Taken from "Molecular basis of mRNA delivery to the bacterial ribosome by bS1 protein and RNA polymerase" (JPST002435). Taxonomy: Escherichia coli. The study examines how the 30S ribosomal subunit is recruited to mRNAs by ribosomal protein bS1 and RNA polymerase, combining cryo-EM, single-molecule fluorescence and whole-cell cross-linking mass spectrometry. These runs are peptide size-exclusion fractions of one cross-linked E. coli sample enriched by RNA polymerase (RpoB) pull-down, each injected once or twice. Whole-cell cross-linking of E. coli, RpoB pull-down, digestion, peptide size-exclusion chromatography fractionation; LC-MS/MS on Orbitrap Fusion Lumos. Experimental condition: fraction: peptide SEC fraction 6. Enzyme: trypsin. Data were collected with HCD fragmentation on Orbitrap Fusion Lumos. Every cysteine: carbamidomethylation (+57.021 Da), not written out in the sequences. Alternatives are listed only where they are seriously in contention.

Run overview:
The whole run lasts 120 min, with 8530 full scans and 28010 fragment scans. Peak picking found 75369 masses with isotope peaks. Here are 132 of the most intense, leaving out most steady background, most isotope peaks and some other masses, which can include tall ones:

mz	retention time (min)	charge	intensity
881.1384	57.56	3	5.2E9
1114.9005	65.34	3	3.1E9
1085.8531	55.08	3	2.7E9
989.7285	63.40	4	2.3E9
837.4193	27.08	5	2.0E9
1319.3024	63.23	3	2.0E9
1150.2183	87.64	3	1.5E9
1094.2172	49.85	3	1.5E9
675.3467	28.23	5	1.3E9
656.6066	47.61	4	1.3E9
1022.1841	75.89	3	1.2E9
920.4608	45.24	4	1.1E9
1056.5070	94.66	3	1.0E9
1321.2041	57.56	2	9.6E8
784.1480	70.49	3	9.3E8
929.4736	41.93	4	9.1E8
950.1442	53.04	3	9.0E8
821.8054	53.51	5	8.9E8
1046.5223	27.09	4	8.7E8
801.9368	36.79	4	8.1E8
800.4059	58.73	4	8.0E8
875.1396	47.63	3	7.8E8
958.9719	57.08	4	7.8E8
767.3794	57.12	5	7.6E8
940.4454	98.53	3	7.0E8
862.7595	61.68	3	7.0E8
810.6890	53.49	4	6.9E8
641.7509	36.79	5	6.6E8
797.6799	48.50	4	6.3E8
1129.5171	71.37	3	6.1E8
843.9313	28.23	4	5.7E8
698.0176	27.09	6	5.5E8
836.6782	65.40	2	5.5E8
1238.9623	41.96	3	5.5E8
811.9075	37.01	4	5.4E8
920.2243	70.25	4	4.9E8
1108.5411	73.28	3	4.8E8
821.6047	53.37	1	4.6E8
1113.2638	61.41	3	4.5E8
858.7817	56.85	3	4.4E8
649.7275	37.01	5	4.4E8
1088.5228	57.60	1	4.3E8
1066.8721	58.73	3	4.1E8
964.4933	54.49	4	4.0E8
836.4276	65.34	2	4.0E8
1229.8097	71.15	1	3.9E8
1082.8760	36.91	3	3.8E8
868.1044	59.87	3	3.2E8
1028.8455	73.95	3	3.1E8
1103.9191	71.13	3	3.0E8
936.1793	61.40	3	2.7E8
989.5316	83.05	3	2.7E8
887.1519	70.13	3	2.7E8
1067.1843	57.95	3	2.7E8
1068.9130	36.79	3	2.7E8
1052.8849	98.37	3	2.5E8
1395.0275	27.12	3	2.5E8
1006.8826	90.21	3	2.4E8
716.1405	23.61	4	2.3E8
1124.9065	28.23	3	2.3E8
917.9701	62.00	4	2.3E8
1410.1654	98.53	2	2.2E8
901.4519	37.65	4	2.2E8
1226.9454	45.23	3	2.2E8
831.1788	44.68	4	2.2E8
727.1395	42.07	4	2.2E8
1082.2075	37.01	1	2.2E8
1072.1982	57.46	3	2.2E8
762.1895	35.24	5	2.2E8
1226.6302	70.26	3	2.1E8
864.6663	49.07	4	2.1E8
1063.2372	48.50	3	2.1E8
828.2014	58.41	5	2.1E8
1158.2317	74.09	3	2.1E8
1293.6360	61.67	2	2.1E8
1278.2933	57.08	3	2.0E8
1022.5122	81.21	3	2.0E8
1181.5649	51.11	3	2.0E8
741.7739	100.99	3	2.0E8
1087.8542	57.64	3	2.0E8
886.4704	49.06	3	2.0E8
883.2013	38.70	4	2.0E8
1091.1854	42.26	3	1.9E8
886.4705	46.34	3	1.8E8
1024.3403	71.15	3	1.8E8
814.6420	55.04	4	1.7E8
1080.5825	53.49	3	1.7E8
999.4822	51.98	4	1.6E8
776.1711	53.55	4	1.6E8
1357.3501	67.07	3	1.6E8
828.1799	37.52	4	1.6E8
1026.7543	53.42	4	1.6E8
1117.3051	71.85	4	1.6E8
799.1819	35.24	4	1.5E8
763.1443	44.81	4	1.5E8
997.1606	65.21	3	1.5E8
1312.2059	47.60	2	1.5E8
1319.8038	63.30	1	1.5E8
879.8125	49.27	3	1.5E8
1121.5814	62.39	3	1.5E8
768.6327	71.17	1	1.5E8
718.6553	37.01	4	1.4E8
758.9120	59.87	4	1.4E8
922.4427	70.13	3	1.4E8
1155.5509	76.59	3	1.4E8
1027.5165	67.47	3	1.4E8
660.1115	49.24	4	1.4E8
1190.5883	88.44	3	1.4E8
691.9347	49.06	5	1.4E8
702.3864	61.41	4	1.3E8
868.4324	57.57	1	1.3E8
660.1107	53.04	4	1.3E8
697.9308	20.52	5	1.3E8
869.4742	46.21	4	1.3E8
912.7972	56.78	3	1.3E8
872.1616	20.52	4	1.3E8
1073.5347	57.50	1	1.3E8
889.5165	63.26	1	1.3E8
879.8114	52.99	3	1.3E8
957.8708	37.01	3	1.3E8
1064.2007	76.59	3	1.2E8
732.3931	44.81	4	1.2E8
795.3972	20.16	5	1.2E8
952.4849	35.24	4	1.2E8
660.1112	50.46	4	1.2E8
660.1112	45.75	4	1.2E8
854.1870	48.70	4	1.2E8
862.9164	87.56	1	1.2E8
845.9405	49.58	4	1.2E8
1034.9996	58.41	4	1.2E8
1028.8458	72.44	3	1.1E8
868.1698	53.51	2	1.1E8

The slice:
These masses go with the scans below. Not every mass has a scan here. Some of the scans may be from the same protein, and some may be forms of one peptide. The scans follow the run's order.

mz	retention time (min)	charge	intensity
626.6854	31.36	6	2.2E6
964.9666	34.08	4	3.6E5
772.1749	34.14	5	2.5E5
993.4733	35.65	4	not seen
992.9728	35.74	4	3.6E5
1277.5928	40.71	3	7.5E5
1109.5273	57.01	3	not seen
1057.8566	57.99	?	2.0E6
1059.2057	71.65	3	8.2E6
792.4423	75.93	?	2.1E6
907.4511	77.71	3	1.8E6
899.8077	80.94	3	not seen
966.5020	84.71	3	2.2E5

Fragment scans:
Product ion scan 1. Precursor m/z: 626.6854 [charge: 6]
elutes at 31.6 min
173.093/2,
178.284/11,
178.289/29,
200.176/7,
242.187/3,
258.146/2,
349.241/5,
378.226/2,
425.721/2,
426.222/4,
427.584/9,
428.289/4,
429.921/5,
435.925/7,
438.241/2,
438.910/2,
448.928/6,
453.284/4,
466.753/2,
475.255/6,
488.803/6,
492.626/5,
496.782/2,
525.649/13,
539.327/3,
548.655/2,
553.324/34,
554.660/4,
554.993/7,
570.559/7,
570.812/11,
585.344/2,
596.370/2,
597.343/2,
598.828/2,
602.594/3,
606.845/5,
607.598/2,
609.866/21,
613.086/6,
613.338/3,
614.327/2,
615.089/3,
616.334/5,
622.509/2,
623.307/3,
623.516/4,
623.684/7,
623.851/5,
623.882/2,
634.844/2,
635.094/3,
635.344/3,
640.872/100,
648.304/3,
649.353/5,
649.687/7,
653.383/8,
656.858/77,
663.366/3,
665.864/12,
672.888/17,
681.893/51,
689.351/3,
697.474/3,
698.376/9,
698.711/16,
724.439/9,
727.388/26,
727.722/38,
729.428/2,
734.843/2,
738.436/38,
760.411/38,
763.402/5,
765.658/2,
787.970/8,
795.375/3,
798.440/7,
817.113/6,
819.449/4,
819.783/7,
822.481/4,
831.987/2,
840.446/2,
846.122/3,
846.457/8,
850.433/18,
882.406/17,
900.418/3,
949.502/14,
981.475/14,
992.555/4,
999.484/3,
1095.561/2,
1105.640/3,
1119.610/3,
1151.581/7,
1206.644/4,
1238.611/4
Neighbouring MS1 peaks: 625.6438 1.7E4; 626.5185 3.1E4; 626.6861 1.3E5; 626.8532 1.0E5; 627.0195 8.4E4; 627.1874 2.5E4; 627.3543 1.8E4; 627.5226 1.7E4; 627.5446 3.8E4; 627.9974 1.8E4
Leading candidate: unidentified

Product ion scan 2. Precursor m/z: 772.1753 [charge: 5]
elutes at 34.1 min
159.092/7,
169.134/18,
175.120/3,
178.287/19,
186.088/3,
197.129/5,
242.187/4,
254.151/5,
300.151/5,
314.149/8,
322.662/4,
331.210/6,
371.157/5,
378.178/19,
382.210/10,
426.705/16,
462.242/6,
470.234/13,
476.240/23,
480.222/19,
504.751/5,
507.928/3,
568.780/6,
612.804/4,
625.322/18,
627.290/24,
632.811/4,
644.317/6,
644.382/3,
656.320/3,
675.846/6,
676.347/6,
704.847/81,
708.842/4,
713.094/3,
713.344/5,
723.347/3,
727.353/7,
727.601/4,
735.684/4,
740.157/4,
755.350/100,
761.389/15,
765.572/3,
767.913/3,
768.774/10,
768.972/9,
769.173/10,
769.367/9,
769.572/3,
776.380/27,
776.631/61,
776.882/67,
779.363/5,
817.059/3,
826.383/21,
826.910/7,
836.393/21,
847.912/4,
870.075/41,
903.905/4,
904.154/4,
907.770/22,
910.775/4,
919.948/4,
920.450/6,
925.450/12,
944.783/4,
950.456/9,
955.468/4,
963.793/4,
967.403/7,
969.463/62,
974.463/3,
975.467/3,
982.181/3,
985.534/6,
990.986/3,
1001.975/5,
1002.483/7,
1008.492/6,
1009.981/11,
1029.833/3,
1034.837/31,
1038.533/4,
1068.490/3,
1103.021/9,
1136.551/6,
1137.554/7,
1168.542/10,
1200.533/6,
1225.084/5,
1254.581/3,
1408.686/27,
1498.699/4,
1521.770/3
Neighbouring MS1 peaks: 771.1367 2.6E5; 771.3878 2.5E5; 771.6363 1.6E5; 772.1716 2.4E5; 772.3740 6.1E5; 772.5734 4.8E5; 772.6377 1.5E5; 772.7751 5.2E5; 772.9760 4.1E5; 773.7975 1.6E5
Leading candidate: HLNDFQPVGQLTGCTHAAAWMLPSGELVGGHEDVGR
Estimated confidence: confident
Marked peaks: {"y1": 175.120, "y3": 331.210, "y7": 769.367, "y8": 826.383, "y9": 925.450, "y10": 1038.533, "y12++": 612.804, "y13++": 656.320, "y14": 1408.686, "y14++": 704.847, "y14+++": 470.234, "y15": 1521.770, "y15++": 761.389, "y15+++": 507.928, "y16++": 826.910, "y17++": 919.948, "y18++": 955.468, "y19++": 990.986, "y24+++": 836.393, "y25+++": 870.075, "y26+++": 907.770, "y27+++": 950.456, "y28+++": 969.463, "y29+++": 1002.483, "y30+++": 1034.837, "b4": 480.222, "b5": 627.290, "b5++": 314.149, "b6": 755.350, "b6++": 378.178, "b7++": 426.705, "b8++": 476.240, "b9": 1008.492, "b9++": 504.751, "b10": 1136.551, "b10++": 568.780, "b11++": 625.322, "b12++": 675.846, "b18++": 974.463, "b19++": 1009.981, "b20++": 1103.021, "b20+++": 735.684, "b21++": 1168.542, "b21+++": 779.363, "b22++": 1225.084, "b22+++": 817.059, "a6": 727.353, "precursor-NH3^5": 768.774, "internal PV-CO": 169.134, "internal GQ": 186.088, "internal PV": 197.129, "internal PVG": 254.151, "internal PSGE": 371.157, "internal QPVG": 382.210, "W immonium": 159.092, "b12++ isotope": 676.347, "precursor-NH3^5 isotope": 768.972, "precursor-NH3^5 2nd isotope": 769.173, "y17++ isotope": 920.450, "b10 isotope": 1137.554}

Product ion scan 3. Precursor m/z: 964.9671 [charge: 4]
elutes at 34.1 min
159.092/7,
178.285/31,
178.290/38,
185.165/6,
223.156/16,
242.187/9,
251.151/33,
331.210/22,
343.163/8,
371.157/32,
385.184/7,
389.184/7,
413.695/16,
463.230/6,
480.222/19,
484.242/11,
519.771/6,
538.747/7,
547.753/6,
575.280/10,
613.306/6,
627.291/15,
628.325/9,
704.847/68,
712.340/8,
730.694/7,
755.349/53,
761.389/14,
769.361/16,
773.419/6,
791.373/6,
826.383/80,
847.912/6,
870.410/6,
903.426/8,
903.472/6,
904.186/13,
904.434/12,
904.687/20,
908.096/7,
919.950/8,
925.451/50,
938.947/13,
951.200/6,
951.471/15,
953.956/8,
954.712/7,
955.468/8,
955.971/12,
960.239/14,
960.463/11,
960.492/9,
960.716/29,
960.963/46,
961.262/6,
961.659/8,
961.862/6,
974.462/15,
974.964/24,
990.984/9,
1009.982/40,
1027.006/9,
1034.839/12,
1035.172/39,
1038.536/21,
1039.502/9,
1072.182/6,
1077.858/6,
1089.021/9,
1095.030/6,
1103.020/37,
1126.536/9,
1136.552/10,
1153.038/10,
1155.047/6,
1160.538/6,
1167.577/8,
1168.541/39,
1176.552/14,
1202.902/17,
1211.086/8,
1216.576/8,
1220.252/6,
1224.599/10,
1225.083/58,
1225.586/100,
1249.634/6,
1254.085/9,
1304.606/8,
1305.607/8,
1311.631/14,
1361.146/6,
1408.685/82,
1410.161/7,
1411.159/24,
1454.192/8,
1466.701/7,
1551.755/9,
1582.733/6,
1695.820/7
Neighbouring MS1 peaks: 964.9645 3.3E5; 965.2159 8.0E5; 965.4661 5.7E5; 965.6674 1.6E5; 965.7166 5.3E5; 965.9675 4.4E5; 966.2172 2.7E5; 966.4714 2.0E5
Same neutral mass as scan 2, at another charge and at about the same time. The peaks in common include scan 2's y10, y14, y14++, y15++, y17++, y18++, y19++ and y30+++.
Leading candidate: HLNDFQPVGQLTGCTHAAAWMLPSGELVGGHEDVGR
Estimated confidence: confident
Marked peaks: {"y3": 331.210, "y5": 575.280, "y6": 712.340, "y7": 769.361, "y7++": 385.184, "y8": 826.383, "y8++": 413.695, "y9": 925.451, "y9++": 463.230, "y10": 1038.536, "y10++": 519.771, "y11": 1167.577, "y12": 1224.599, "y13": 1311.631, "y14": 1408.685, "y14++": 704.847, "y15++": 761.389, "y17++": 919.950, "y18++": 955.468, "y19++": 990.984, "y21++": 1095.030, "y24++": 1254.085, "y25++": 1304.606, "y26++": 1361.146, "y30++": 1551.755, "y30+++": 1034.839, "y32+++": 1126.536, "y34+++": 1202.902, "b2": 251.151, "b4": 480.222, "b5": 627.291, "b6": 755.349, "b8": 951.471, "b10": 1136.552, "b11": 1249.634, "b16++": 903.426, "b17++": 938.947, "b18++": 974.462, "b19++": 1009.982, "b20++": 1103.020, "b21++": 1168.541, "b22++": 1225.083, "b26++": 1410.161, "b27++": 1466.701, "b22-NH3++": 1216.576, "a2": 223.156, "precursor-H2O++++": 960.463, "precursor-NH3++++": 960.716, "internal LND": 343.163, "internal PSGE": 371.157, "internal PSGEL": 484.242, "W immonium": 159.092, "y18++ isotope": 955.971, "precursor-NH3++++ isotope": 960.963, "b18++ isotope": 974.964, "y30+++ isotope": 1035.172, "b22++ isotope": 1225.586}

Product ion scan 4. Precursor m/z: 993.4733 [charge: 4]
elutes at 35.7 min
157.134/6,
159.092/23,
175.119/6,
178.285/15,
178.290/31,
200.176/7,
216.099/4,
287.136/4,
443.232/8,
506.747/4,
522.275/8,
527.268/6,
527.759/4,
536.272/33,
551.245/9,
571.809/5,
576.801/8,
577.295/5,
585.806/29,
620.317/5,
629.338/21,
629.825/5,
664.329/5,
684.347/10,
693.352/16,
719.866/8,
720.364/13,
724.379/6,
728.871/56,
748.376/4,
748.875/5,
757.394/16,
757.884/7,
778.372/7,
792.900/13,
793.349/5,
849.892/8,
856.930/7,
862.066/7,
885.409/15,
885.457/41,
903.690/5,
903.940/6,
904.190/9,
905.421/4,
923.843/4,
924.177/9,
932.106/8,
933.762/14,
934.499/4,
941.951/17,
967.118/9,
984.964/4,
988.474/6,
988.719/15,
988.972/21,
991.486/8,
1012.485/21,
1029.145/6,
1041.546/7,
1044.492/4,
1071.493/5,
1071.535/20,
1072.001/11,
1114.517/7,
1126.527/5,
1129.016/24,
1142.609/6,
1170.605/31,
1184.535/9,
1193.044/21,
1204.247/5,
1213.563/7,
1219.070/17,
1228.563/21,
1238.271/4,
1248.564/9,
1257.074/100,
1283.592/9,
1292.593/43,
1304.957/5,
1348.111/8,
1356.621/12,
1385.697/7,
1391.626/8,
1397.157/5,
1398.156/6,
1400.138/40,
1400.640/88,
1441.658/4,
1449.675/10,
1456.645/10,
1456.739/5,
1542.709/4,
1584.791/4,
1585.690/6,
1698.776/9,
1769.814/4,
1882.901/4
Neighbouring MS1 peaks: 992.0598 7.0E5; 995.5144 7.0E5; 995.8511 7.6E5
Leading candidate: RNGTTVQQWVSQAGAQDCVLALENESNPHNLGGMMR with an M+2 precursor
Estimated confidence: confident
Marked peaks: {"y1": 175.119, "y5": 551.245, "y6": 664.329, "y7": 778.372, "y9": 1012.485, "y9++": 506.747, "y10": 1126.527, "y11": 1213.563, "y13": 1456.645, "y14": 1585.690, "y14++": 793.349, "y15": 1698.776, "y15++": 849.892, "y16": 1769.814, "y16++": 885.409, "y17": 1882.901, "y17++": 941.951, "y18++": 991.486, "y19++": 1071.493, "y20++": 1129.016, "y21++": 1193.044, "y22++": 1228.563, "y23++": 1257.074, "y24++": 1292.593, "y24+++": 862.066, "y25++": 1356.621, "y26++": 1400.138, "y26+++": 933.762, "y27++": 1449.675, "y28++": 1542.709, "b6": 629.338, "b7": 757.394, "b8": 885.457, "b8++": 443.232, "b9": 1071.535, "b9++": 536.272, "b10": 1170.605, "b10++": 585.806, "b12": 1385.697, "b12++": 693.352, "b13": 1456.739, "b13++": 728.871, "b15": 1584.791, "b15++": 792.900, "b16++": 856.930, "y21-NH3++": 1184.535, "y23-NH3++": 1248.564, "y24-H2O++": 1283.592, "y25-NH3++": 1348.111, "y26-NH3++": 1391.626, "b9-H2O++": 527.268, "b9-NH3++": 527.759, "b10-H2O++": 576.801, "b10-NH3++": 577.295, "b11-H2O++": 620.317, "b12-H2O++": 684.347, "b13-H2O++": 719.866, "b13-NH3++": 720.364, "b14-H2O++": 748.376, "b14-NH3++": 748.875, "a10": 1142.609, "precursor-H2O++++": 988.474, "precursor-NH3++++": 988.719, "internal SQ": 216.099, "internal SQA": 287.136, "W immonium": 159.092, "precursor-NH3++++ isotope": 988.972, "y19++ isotope": 1072.001, "y26++ isotope": 1400.640}

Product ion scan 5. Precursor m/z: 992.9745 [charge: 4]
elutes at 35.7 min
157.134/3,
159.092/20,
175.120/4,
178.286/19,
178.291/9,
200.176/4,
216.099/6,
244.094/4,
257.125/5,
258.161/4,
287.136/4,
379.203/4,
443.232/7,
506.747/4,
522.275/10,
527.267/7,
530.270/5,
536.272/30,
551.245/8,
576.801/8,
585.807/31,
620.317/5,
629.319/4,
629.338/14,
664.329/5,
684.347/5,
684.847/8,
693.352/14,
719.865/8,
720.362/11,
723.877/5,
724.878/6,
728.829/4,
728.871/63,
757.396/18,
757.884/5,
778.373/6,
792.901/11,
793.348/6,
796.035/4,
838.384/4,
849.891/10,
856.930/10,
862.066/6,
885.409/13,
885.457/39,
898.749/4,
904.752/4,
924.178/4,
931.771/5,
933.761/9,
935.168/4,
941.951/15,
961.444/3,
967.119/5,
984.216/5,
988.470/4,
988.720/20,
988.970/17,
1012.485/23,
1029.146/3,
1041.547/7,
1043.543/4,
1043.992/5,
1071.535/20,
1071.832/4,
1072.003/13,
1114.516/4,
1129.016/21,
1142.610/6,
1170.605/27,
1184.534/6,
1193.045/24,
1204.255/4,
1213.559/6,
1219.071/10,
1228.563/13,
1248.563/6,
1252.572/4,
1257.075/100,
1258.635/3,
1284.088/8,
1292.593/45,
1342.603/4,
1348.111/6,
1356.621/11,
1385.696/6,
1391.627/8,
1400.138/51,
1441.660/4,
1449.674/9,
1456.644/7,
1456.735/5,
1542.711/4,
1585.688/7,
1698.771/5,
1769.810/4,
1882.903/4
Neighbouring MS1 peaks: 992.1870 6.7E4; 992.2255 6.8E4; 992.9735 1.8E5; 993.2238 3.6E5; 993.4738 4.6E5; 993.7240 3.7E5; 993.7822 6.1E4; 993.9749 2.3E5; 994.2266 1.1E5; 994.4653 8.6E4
Leading candidate: RNGTTVQQWVSQAGAQDCVLALENESNPHNLGGMMR
Estimated confidence: confident
Marked peaks: {"y1": 175.120, "y5": 551.245, "y6": 664.329, "y7": 778.373, "y9": 1012.485, "y9++": 506.747, "y11": 1213.559, "y12": 1342.603, "y13": 1456.644, "y13++": 728.829, "y14": 1585.688, "y14++": 793.348, "y15": 1698.771, "y15++": 849.891, "y16": 1769.810, "y16++": 885.409, "y17": 1882.903, "y17++": 941.951, "y20++": 1129.016, "y21++": 1193.045, "y22++": 1228.563, "y23++": 1257.075, "y23+++": 838.384, "y24++": 1292.593, "y24+++": 862.066, "y25++": 1356.621, "y25+++": 904.752, "y26++": 1400.138, "y26+++": 933.761, "y27++": 1449.674, "y28++": 1542.711, "b5": 530.270, "b6": 629.338, "b7": 757.396, "b7++": 379.203, "b8": 885.457, "b8++": 443.232, "b9": 1071.535, "b9++": 536.272, "b10": 1170.605, "b10++": 585.807, "b11++": 629.319, "b12": 1385.696, "b12++": 693.352, "b13": 1456.735, "b13++": 728.871, "b15++": 792.901, "b16++": 856.930, "b19++": 1043.992, "y21-NH3++": 1184.534, "y23-NH3++": 1248.563, "y24-NH3++": 1284.088, "y25-NH3++": 1348.111, "y26-NH3++": 1391.627, "b5-NH3++": 257.125, "b9-H2O++": 527.267, "b10-H2O++": 576.801, "b11-H2O++": 620.317, "b12-H2O++": 684.347, "b13-H2O++": 719.865, "b13-NH3++": 720.362, "a9": 1043.543, "a10": 1142.610, "precursor-H2O++++": 988.470, "precursor-NH3++++": 988.720, "internal SQ": 216.099, "internal QD": 244.094, "internal SQA": 287.136, "W immonium": 159.092, "b12-H2O++ isotope": 684.847, "precursor-NH3++++ isotope": 988.970}

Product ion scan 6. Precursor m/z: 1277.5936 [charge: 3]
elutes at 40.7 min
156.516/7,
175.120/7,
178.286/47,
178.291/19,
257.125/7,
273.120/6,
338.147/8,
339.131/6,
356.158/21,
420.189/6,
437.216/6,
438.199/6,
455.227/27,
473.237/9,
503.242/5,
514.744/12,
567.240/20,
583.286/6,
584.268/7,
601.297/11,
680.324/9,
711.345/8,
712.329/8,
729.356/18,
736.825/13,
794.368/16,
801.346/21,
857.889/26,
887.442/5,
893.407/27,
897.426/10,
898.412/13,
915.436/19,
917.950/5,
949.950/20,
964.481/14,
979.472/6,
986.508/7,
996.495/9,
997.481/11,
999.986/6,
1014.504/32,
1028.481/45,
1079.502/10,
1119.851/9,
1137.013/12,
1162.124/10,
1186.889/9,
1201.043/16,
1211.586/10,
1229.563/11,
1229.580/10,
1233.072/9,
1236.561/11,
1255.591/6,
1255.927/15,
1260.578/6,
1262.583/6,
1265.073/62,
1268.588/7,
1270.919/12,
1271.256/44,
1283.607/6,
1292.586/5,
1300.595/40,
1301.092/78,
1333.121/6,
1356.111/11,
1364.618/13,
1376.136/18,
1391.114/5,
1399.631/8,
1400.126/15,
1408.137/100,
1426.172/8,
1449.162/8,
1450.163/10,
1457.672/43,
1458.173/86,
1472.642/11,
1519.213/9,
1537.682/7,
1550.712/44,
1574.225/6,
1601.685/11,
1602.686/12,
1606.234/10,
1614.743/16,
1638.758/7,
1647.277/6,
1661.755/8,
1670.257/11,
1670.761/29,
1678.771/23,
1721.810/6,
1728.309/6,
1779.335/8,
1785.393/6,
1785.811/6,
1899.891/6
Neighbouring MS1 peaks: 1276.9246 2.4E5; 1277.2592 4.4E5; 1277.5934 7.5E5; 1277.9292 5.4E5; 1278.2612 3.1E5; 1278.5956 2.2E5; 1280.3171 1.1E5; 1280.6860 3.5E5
Leading candidate: NGTTVQQWVSQAGAQDCVLALENESNPHNLGGM(ox)MR with an M+2 precursor
Estimated confidence: possible
Next best: NGTTVQQWVSQAGAQDCVLALENESNPHNLGGMM(ox)R with an M+2 precursor (possible)
The fragments leave the site open.
Marked peaks for the first candidate: {"y1": 175.120, "y5": 567.240, "y6": 680.324, "y7": 794.368, "y9": 1028.481, "y9++": 514.744, "y11": 1229.563, "y13": 1472.642, "y13++": 736.825, "y14": 1601.685, "y14++": 801.346, "y15++": 857.889, "y16": 1785.811, "y16++": 893.407, "y17++": 949.950, "y19++": 1079.502, "y20++": 1137.013, "y21++": 1201.043, "y22++": 1236.561, "y23++": 1265.073, "y24++": 1300.595, "y25++": 1364.618, "y26++": 1408.137, "y27++": 1457.672, "y28++": 1550.712, "y29++": 1614.743, "y30++": 1678.771, "y31++": 1728.309, "b3": 273.120, "b5": 473.237, "b6": 601.297, "b7": 729.356, "b8": 915.436, "b9": 1014.504, "y5-CH4SO": 503.242, "y9-CH4SO": 964.481, "y14-CH4SO": 1537.682, "y16-CH4SO": 1721.810, "y17-CH4SO++": 917.950, "y23-CH4SO++": 1233.072, "y24-CH4SO++": 1268.588, "y25-NH3++": 1356.111, "y26-CH4SO++": 1376.136, "y26-NH3++": 1399.631, "y27-NH3++": 1449.162, "y29-NH3++": 1606.234, "y30-NH3++": 1670.257, "b4-H2O": 356.158, "b5-H2O": 455.227, "b6-H2O": 583.286, "b6-NH3": 584.268, "b7-H2O": 711.345, "b7-NH3": 712.329, "b8-H2O": 897.426, "b8-NH3": 898.412, "b9-H2O": 996.495, "b9-NH3": 997.481, "b11-H2O": 1211.586, "b12-NH3": 1283.607, "a8": 887.442, "a9": 986.508, "precursor-CH4SO+++": 1255.591, "precursor-H2O+++": 1270.919, "precursor-NH3+++": 1271.256, "internal QQ": 257.125, "precursor-CH4SO+++ isotope": 1255.927, "y24++ isotope": 1301.092, "y26-NH3++ isotope": 1400.126, "y27++ isotope": 1458.173, "y14 isotope": 1602.686, "y30-NH3++ isotope": 1670.761}

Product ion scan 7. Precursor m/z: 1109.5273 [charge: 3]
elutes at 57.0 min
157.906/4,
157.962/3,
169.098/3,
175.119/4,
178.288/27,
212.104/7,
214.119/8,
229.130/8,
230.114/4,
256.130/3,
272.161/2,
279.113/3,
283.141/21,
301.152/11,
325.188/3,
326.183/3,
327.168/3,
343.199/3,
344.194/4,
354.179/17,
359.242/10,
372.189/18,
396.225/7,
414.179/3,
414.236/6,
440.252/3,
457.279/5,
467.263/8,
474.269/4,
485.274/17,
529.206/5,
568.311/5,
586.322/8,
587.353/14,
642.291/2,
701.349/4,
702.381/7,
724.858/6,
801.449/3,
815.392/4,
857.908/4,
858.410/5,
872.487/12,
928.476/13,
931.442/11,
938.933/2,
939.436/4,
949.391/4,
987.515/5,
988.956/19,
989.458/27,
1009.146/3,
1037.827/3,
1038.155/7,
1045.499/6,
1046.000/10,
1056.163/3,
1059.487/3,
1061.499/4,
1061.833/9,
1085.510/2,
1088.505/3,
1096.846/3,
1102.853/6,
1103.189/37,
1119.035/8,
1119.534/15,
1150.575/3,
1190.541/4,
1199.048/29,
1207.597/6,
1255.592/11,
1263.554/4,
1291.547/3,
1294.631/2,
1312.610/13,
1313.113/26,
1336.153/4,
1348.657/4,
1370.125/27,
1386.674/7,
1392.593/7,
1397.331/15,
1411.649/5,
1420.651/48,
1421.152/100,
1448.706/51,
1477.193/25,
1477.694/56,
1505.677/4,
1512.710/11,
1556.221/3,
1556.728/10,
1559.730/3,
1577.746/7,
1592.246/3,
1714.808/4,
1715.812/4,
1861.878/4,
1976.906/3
Leading candidate: AAASALTDNICFIDFHEPGSGYDAVDIDLAR with an M+2 precursor
Estimated confidence: confident
Marked peaks: {"y1": 175.119, "y3": 359.242, "y4": 474.269, "y5": 587.353, "y6": 702.381, "y7": 801.449, "y8": 872.487, "y9": 987.515, "y10": 1150.575, "y11": 1207.597, "y12": 1294.631, "y14": 1448.706, "y14++": 724.858, "y15": 1577.746, "y16": 1714.808, "y16++": 857.908, "y17": 1861.878, "y17++": 931.442, "y18": 1976.906, "y18++": 988.956, "y19++": 1045.499, "y20++": 1119.035, "y21++": 1199.048, "y22++": 1255.592, "y23++": 1312.610, "y24++": 1370.125, "y25++": 1420.651, "y26++": 1477.193, "y27++": 1512.710, "y28++": 1556.221, "y28+++": 1037.827, "y29+++": 1061.499, "b3": 214.119, "b4": 301.152, "b5": 372.189, "b6": 485.274, "b7": 586.322, "b8": 701.349, "b9": 815.392, "b10": 928.476, "b11": 1088.505, "b13": 1348.657, "b17++": 938.933, "b20++": 1059.487, "y2-NH3": 229.130, "y15-H2O": 1559.730, "y21-NH3++": 1190.541, "y25-H2O++": 1411.649, "b4-H2O": 283.141, "b5-H2O": 354.179, "b6-H2O": 467.263, "b7-H2O": 568.311, "a5": 344.194, "a6": 457.279, "precursor-H2O+++": 1102.853, "precursor-NH3+++": 1103.189, "internal AAS-H2O": 212.104, "internal AAS": 230.114, "internal SAL": 272.161, "internal ASAL": 343.199, "internal FHE": 414.179, "internal DFHE": 529.206, "y16++ isotope": 858.410, "b17++ isotope": 939.436, "y18++ isotope": 989.458, "y28+++ isotope": 1038.155, "y19++ isotope": 1046.000, "y29+++ isotope": 1061.833, "y20++ isotope": 1119.534, "y23++ isotope": 1313.113, "y25++ isotope": 1421.152, "y26++ isotope": 1477.694, "y28++ isotope": 1556.728, "y16 isotope": 1715.812}

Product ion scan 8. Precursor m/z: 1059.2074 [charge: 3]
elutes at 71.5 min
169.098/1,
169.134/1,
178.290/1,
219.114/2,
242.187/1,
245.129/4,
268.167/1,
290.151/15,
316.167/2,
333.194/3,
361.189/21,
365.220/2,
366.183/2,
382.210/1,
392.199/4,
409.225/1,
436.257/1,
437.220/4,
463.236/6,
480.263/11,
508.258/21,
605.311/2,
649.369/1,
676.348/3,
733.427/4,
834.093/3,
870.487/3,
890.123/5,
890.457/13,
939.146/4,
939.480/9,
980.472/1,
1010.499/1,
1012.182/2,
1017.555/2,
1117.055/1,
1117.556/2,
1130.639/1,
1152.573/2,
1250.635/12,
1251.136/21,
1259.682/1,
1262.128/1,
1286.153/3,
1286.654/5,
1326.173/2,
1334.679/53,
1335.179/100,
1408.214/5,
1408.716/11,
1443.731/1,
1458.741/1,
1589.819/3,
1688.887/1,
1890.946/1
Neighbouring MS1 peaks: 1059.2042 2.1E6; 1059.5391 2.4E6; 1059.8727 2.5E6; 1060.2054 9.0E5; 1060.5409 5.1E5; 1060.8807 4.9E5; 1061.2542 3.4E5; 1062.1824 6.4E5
Leading candidate: AAFAFPAPVANVESDVGCLELFHGPTLAFK
Estimated confidence: confident
Marked peaks: {"y3": 365.220, "y7": 733.427, "y8": 870.487, "y9": 1017.555, "y10": 1130.639, "y11": 1259.682, "y14": 1589.819, "y15": 1688.887, "y17": 1890.946, "y18++": 1010.499, "y20++": 1117.055, "y21++": 1152.573, "y23++": 1250.635, "y24++": 1286.153, "y25++": 1334.679, "y26++": 1408.214, "y27++": 1443.731, "b3": 290.151, "b4": 361.189, "b5": 508.258, "b6": 605.311, "b7": 676.348, "y25-NH3++": 1326.173, "a4": 333.194, "a5": 480.263, "internal PA": 169.098, "internal AF": 219.114, "internal FP": 245.129, "internal APV": 268.167, "internal AFP": 316.167, "internal FAF": 366.183, "internal PVAN": 382.210, "internal PAPVA": 436.257, "internal AFAF": 437.220, "internal FAFP": 463.236, "y20++ isotope": 1117.556, "y23++ isotope": 1251.136, "y24++ isotope": 1286.654, "y25++ isotope": 1335.179, "y26++ isotope": 1408.716}

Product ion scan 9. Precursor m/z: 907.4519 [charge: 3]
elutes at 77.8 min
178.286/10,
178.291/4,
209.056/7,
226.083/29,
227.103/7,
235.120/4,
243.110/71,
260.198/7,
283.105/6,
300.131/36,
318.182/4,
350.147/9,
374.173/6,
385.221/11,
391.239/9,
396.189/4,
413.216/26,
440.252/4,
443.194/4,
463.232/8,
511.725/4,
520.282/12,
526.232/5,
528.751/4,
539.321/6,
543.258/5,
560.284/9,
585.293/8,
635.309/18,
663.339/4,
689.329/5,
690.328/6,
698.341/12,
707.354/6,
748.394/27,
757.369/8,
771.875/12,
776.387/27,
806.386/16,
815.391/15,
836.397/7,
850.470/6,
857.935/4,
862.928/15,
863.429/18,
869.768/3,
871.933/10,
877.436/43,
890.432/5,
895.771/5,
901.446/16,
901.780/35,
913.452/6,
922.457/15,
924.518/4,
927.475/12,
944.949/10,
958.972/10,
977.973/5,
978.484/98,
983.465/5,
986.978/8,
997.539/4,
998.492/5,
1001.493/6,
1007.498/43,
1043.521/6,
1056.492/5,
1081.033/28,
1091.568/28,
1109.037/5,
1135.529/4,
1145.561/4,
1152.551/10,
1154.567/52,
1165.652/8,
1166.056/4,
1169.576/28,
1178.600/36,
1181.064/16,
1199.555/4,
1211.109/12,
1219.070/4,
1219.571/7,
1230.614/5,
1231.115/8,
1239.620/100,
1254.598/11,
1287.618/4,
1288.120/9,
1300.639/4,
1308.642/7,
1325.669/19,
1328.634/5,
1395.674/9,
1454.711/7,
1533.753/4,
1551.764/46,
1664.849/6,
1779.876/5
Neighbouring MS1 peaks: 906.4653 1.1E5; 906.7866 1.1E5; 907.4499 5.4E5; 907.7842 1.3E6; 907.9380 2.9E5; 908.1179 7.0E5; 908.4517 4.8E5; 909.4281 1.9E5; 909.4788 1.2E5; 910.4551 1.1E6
Leading candidate: NQGLFFPHDLPEFSLTEIDEMLK
Estimated confidence: confident
Marked peaks: {"y2": 260.198, "y3": 391.239, "y4": 520.282, "y5": 635.309, "y6": 748.394, "y7": 877.436, "y8": 978.484, "y9": 1091.568, "y10": 1178.600, "y11": 1325.669, "y11++": 663.339, "y12": 1454.711, "y13": 1551.764, "y13++": 776.387, "y14": 1664.849, "y15": 1779.876, "y16++": 958.972, "y17++": 1007.498, "y18++": 1081.033, "y19++": 1154.567, "y20++": 1211.109, "y21++": 1239.620, "b2": 243.110, "b3": 300.131, "b4": 413.216, "b5": 560.284, "b6": 707.354, "b9": 1056.492, "b9++": 528.751, "b10": 1169.576, "b10++": 585.293, "b12": 1395.674, "b12++": 698.341, "b13++": 771.875, "b14++": 815.391, "b15++": 871.933, "b16++": 922.457, "b17++": 986.978, "b18++": 1043.521, "b22++": 1287.618, "y11-NH3": 1308.642, "y13-H2O": 1533.753, "y17-H2O++": 998.492, "y19-H2O++": 1145.561, "y21-H2O++": 1230.614, "y21-NH3++": 1231.115, "b2-NH3": 226.083, "b3-NH3": 283.105, "b4-NH3": 396.189, "b5-NH3": 543.258, "b6-NH3": 690.328, "b10-NH3": 1152.551, "b14-H2O++": 806.386, "b15-H2O++": 862.928, "b16-H2O++": 913.452, "b17-H2O++": 977.973, "a4": 385.221, "precursor-H2O+++": 901.446, "precursor-NH3+++": 901.780, "internal PE": 227.103, "internal PH": 235.120, "internal GLF": 318.182, "internal PHD": 350.147, "internal PEF": 374.173, "internal PHDL": 463.232, "internal PHDLPE": 689.329, "b15-H2O++ isotope": 863.429, "b22++ isotope": 1288.120}

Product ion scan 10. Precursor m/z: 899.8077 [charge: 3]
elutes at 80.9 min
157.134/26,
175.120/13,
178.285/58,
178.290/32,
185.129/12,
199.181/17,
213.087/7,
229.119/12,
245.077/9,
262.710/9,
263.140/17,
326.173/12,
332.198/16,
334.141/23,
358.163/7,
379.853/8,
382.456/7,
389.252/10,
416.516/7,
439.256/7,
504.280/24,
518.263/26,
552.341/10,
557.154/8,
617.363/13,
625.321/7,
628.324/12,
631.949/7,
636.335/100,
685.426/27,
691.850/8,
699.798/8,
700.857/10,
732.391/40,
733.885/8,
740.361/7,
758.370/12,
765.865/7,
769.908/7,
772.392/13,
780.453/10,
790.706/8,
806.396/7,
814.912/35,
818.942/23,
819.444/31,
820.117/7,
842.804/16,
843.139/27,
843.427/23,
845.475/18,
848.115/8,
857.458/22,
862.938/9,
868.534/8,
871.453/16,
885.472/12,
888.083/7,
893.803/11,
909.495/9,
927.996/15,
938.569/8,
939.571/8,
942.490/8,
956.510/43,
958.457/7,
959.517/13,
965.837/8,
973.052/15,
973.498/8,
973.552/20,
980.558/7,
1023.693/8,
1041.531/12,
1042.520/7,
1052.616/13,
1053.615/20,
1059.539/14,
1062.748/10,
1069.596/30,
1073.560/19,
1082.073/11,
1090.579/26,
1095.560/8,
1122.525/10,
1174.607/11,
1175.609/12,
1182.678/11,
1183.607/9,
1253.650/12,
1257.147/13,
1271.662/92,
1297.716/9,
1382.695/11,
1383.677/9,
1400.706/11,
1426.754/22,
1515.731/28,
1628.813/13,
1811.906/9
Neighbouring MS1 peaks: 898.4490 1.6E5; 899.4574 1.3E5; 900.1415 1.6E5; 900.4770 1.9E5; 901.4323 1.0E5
Leading candidate: ALFADPDILLLDEPTNNLDIDTIR
Estimated confidence: confident
Marked peaks: {"y1": 175.120, "y3": 389.252, "y4": 504.280, "y5": 617.363, "y6": 732.391, "y7": 845.475, "y8": 959.517, "y9": 1073.560, "y10": 1174.607, "y11": 1271.662, "y11++": 636.335, "y12": 1400.706, "y12++": 700.857, "y13": 1515.731, "y13++": 758.370, "y14": 1628.813, "y14++": 814.912, "y15++": 871.453, "y16++": 927.996, "y19++": 1090.579, "y21++": 1183.607, "y22++": 1257.147, "b2": 185.129, "b3": 332.198, "b5": 518.263, "b8": 843.427, "b9": 956.510, "b10": 1069.596, "b11": 1182.678, "b12": 1297.716, "b13": 1426.754, "y8-NH3": 942.490, "y11-H2O": 1253.650, "y12-H2O": 1382.695, "y12-NH3": 1383.677, "y12-H2O++": 691.850, "y14-NH3++": 806.396, "y15-NH3++": 862.938, "y19-NH3++": 1082.073, "a2": 157.134, "precursor-H2O+++": 893.803, "internal DP": 213.087, "internal DI": 229.119, "internal DE": 245.077, "internal PDI": 326.173, "internal FAD": 334.141, "internal LDE": 358.163, "internal PDIL": 439.256, "internal PDILL": 552.341, "y10 isotope": 1175.609}

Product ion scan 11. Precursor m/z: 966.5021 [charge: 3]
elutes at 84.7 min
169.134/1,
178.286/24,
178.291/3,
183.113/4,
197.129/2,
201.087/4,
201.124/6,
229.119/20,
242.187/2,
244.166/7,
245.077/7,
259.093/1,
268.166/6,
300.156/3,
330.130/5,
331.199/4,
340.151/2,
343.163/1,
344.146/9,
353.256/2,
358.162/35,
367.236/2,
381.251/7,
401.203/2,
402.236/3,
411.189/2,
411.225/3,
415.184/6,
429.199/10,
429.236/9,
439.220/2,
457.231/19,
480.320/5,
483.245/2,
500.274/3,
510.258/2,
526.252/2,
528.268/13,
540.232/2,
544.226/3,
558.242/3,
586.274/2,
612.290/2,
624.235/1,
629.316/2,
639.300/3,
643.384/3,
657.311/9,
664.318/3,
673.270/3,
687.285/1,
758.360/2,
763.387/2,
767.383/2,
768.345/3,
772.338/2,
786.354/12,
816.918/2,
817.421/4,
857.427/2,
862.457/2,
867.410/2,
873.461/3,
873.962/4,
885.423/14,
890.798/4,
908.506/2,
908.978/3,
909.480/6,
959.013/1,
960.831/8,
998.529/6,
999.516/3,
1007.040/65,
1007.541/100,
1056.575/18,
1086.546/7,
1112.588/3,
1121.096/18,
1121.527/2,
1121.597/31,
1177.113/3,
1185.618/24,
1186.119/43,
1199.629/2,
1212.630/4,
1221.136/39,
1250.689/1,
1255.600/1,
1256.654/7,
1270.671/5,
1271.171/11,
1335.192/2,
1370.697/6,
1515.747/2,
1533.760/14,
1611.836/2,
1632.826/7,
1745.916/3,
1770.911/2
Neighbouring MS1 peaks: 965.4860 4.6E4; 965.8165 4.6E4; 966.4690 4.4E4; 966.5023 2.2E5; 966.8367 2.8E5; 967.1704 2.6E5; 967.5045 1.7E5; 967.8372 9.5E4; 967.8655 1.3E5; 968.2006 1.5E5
Leading candidate: LDEVAEEVPVALVYNGISHVVMMASPK
Estimated confidence: confident
Marked peaks: {"y2": 244.166, "y3": 331.199, "y4": 402.236, "y6": 664.318, "y7": 763.387, "y8": 862.457, "y9": 999.516, "y10": 1086.546, "y11": 1199.629, "y12": 1256.654, "y13": 1370.697, "y14": 1533.760, "y14++": 767.383, "y15": 1632.826, "y15++": 816.918, "y16": 1745.916, "y16++": 873.461, "y17++": 908.978, "y19++": 1007.040, "y20++": 1056.575, "y21++": 1121.096, "y22++": 1185.618, "y23++": 1221.136, "y24++": 1270.671, "y25++": 1335.192, "b2": 229.119, "b3": 358.162, "b4": 457.231, "b5": 528.268, "b6": 657.311, "b7": 786.354, "b8": 885.423, "y14-H2O": 1515.747, "y19-NH3++": 998.529, "y21-NH3++": 1112.588, "y22-NH3++": 1177.113, "y23-NH3++": 1212.630, "b3-H2O": 340.151, "b4-H2O": 439.220, "b5-H2O": 510.258, "b6-H2O": 639.300, "b7-H2O": 768.345, "b8-H2O": 867.410, "a2": 201.124, "a4": 429.236, "a5": 500.274, "a6": 629.316, "a7": 758.360, "a8": 857.427, "precursor-NH3+++": 960.831, "internal VP-CO": 169.134, "internal VP": 197.129, "internal AE": 201.087, "internal DE": 245.077, "internal EE": 259.093, "internal PVA": 268.166, "internal EVA": 300.156, "internal AEE": 330.130, "internal DEV": 344.146, "internal VPVA": 367.236, "internal PVAL": 381.251, "internal DEVA": 415.184, "internal EVAE": 429.199, "internal PVALV": 480.320, "internal PVALVY": 643.384, "y16++ isotope": 873.962, "y17++ isotope": 909.480, "y19++ isotope": 1007.541, "y21++ isotope": 1121.597, "y22++ isotope": 1186.119, "y24++ isotope": 1271.171}

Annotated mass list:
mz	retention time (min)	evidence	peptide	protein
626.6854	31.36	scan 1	not assigned	-
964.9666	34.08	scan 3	HLNDFQPVGQLTGCTHAAAWMLPSGELVGGHEDVGR	fdhD
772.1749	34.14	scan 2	HLNDFQPVGQLTGCTHAAAWMLPSGELVGGHEDVGR	fdhD
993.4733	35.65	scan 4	RNGTTVQQWVSQAGAQDCVLALENESNPHNLGGMMR with an M+2 precursor	yfiF
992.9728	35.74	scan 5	RNGTTVQQWVSQAGAQDCVLALENESNPHNLGGMMR	yfiF
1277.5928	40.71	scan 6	NGTTVQQWVSQAGAQDCVLALENESNPHNLGGM(ox)MR with an M+2 precursor (site uncertain)	yfiF
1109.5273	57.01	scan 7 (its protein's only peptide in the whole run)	AAASALTDNICFIDFHEPGSGYDAVDIDLAR with an M+2 precursor	ebgR (rests on one peptide)
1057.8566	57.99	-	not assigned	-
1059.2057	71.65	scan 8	AAFAFPAPVANVESDVGCLELFHGPTLAFK	thrC
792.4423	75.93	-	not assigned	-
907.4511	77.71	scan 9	NQGLFFPHDLPEFSLTEIDEMLK	thrC
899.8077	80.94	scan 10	ALFADPDILLLDEPTNNLDIDTIR	ybiT
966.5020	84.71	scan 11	LDEVAEEVPVALVYNGISHVVMMASPK	fdhD

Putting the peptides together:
- Scans 2, 3 and 11: 2 peptides of Sulfur carrier protein FdhD (fdhD, Q8X8B5). These scans cover residues 34-60 and 156-191 of its 277 residues.
- Scans 4, 5 and 6: 2 peptides of Uncharacterized tRNA/rRNA methyltransferase YfiF (yfiF, P0AGJ6). These scans cover residues 181-216 of its 345 residues.
- Scans 8 and 9: 2 peptides of Threonine synthase (thrC, P00934). These scans cover residues 26-48 and 78-107 of its 428 residues.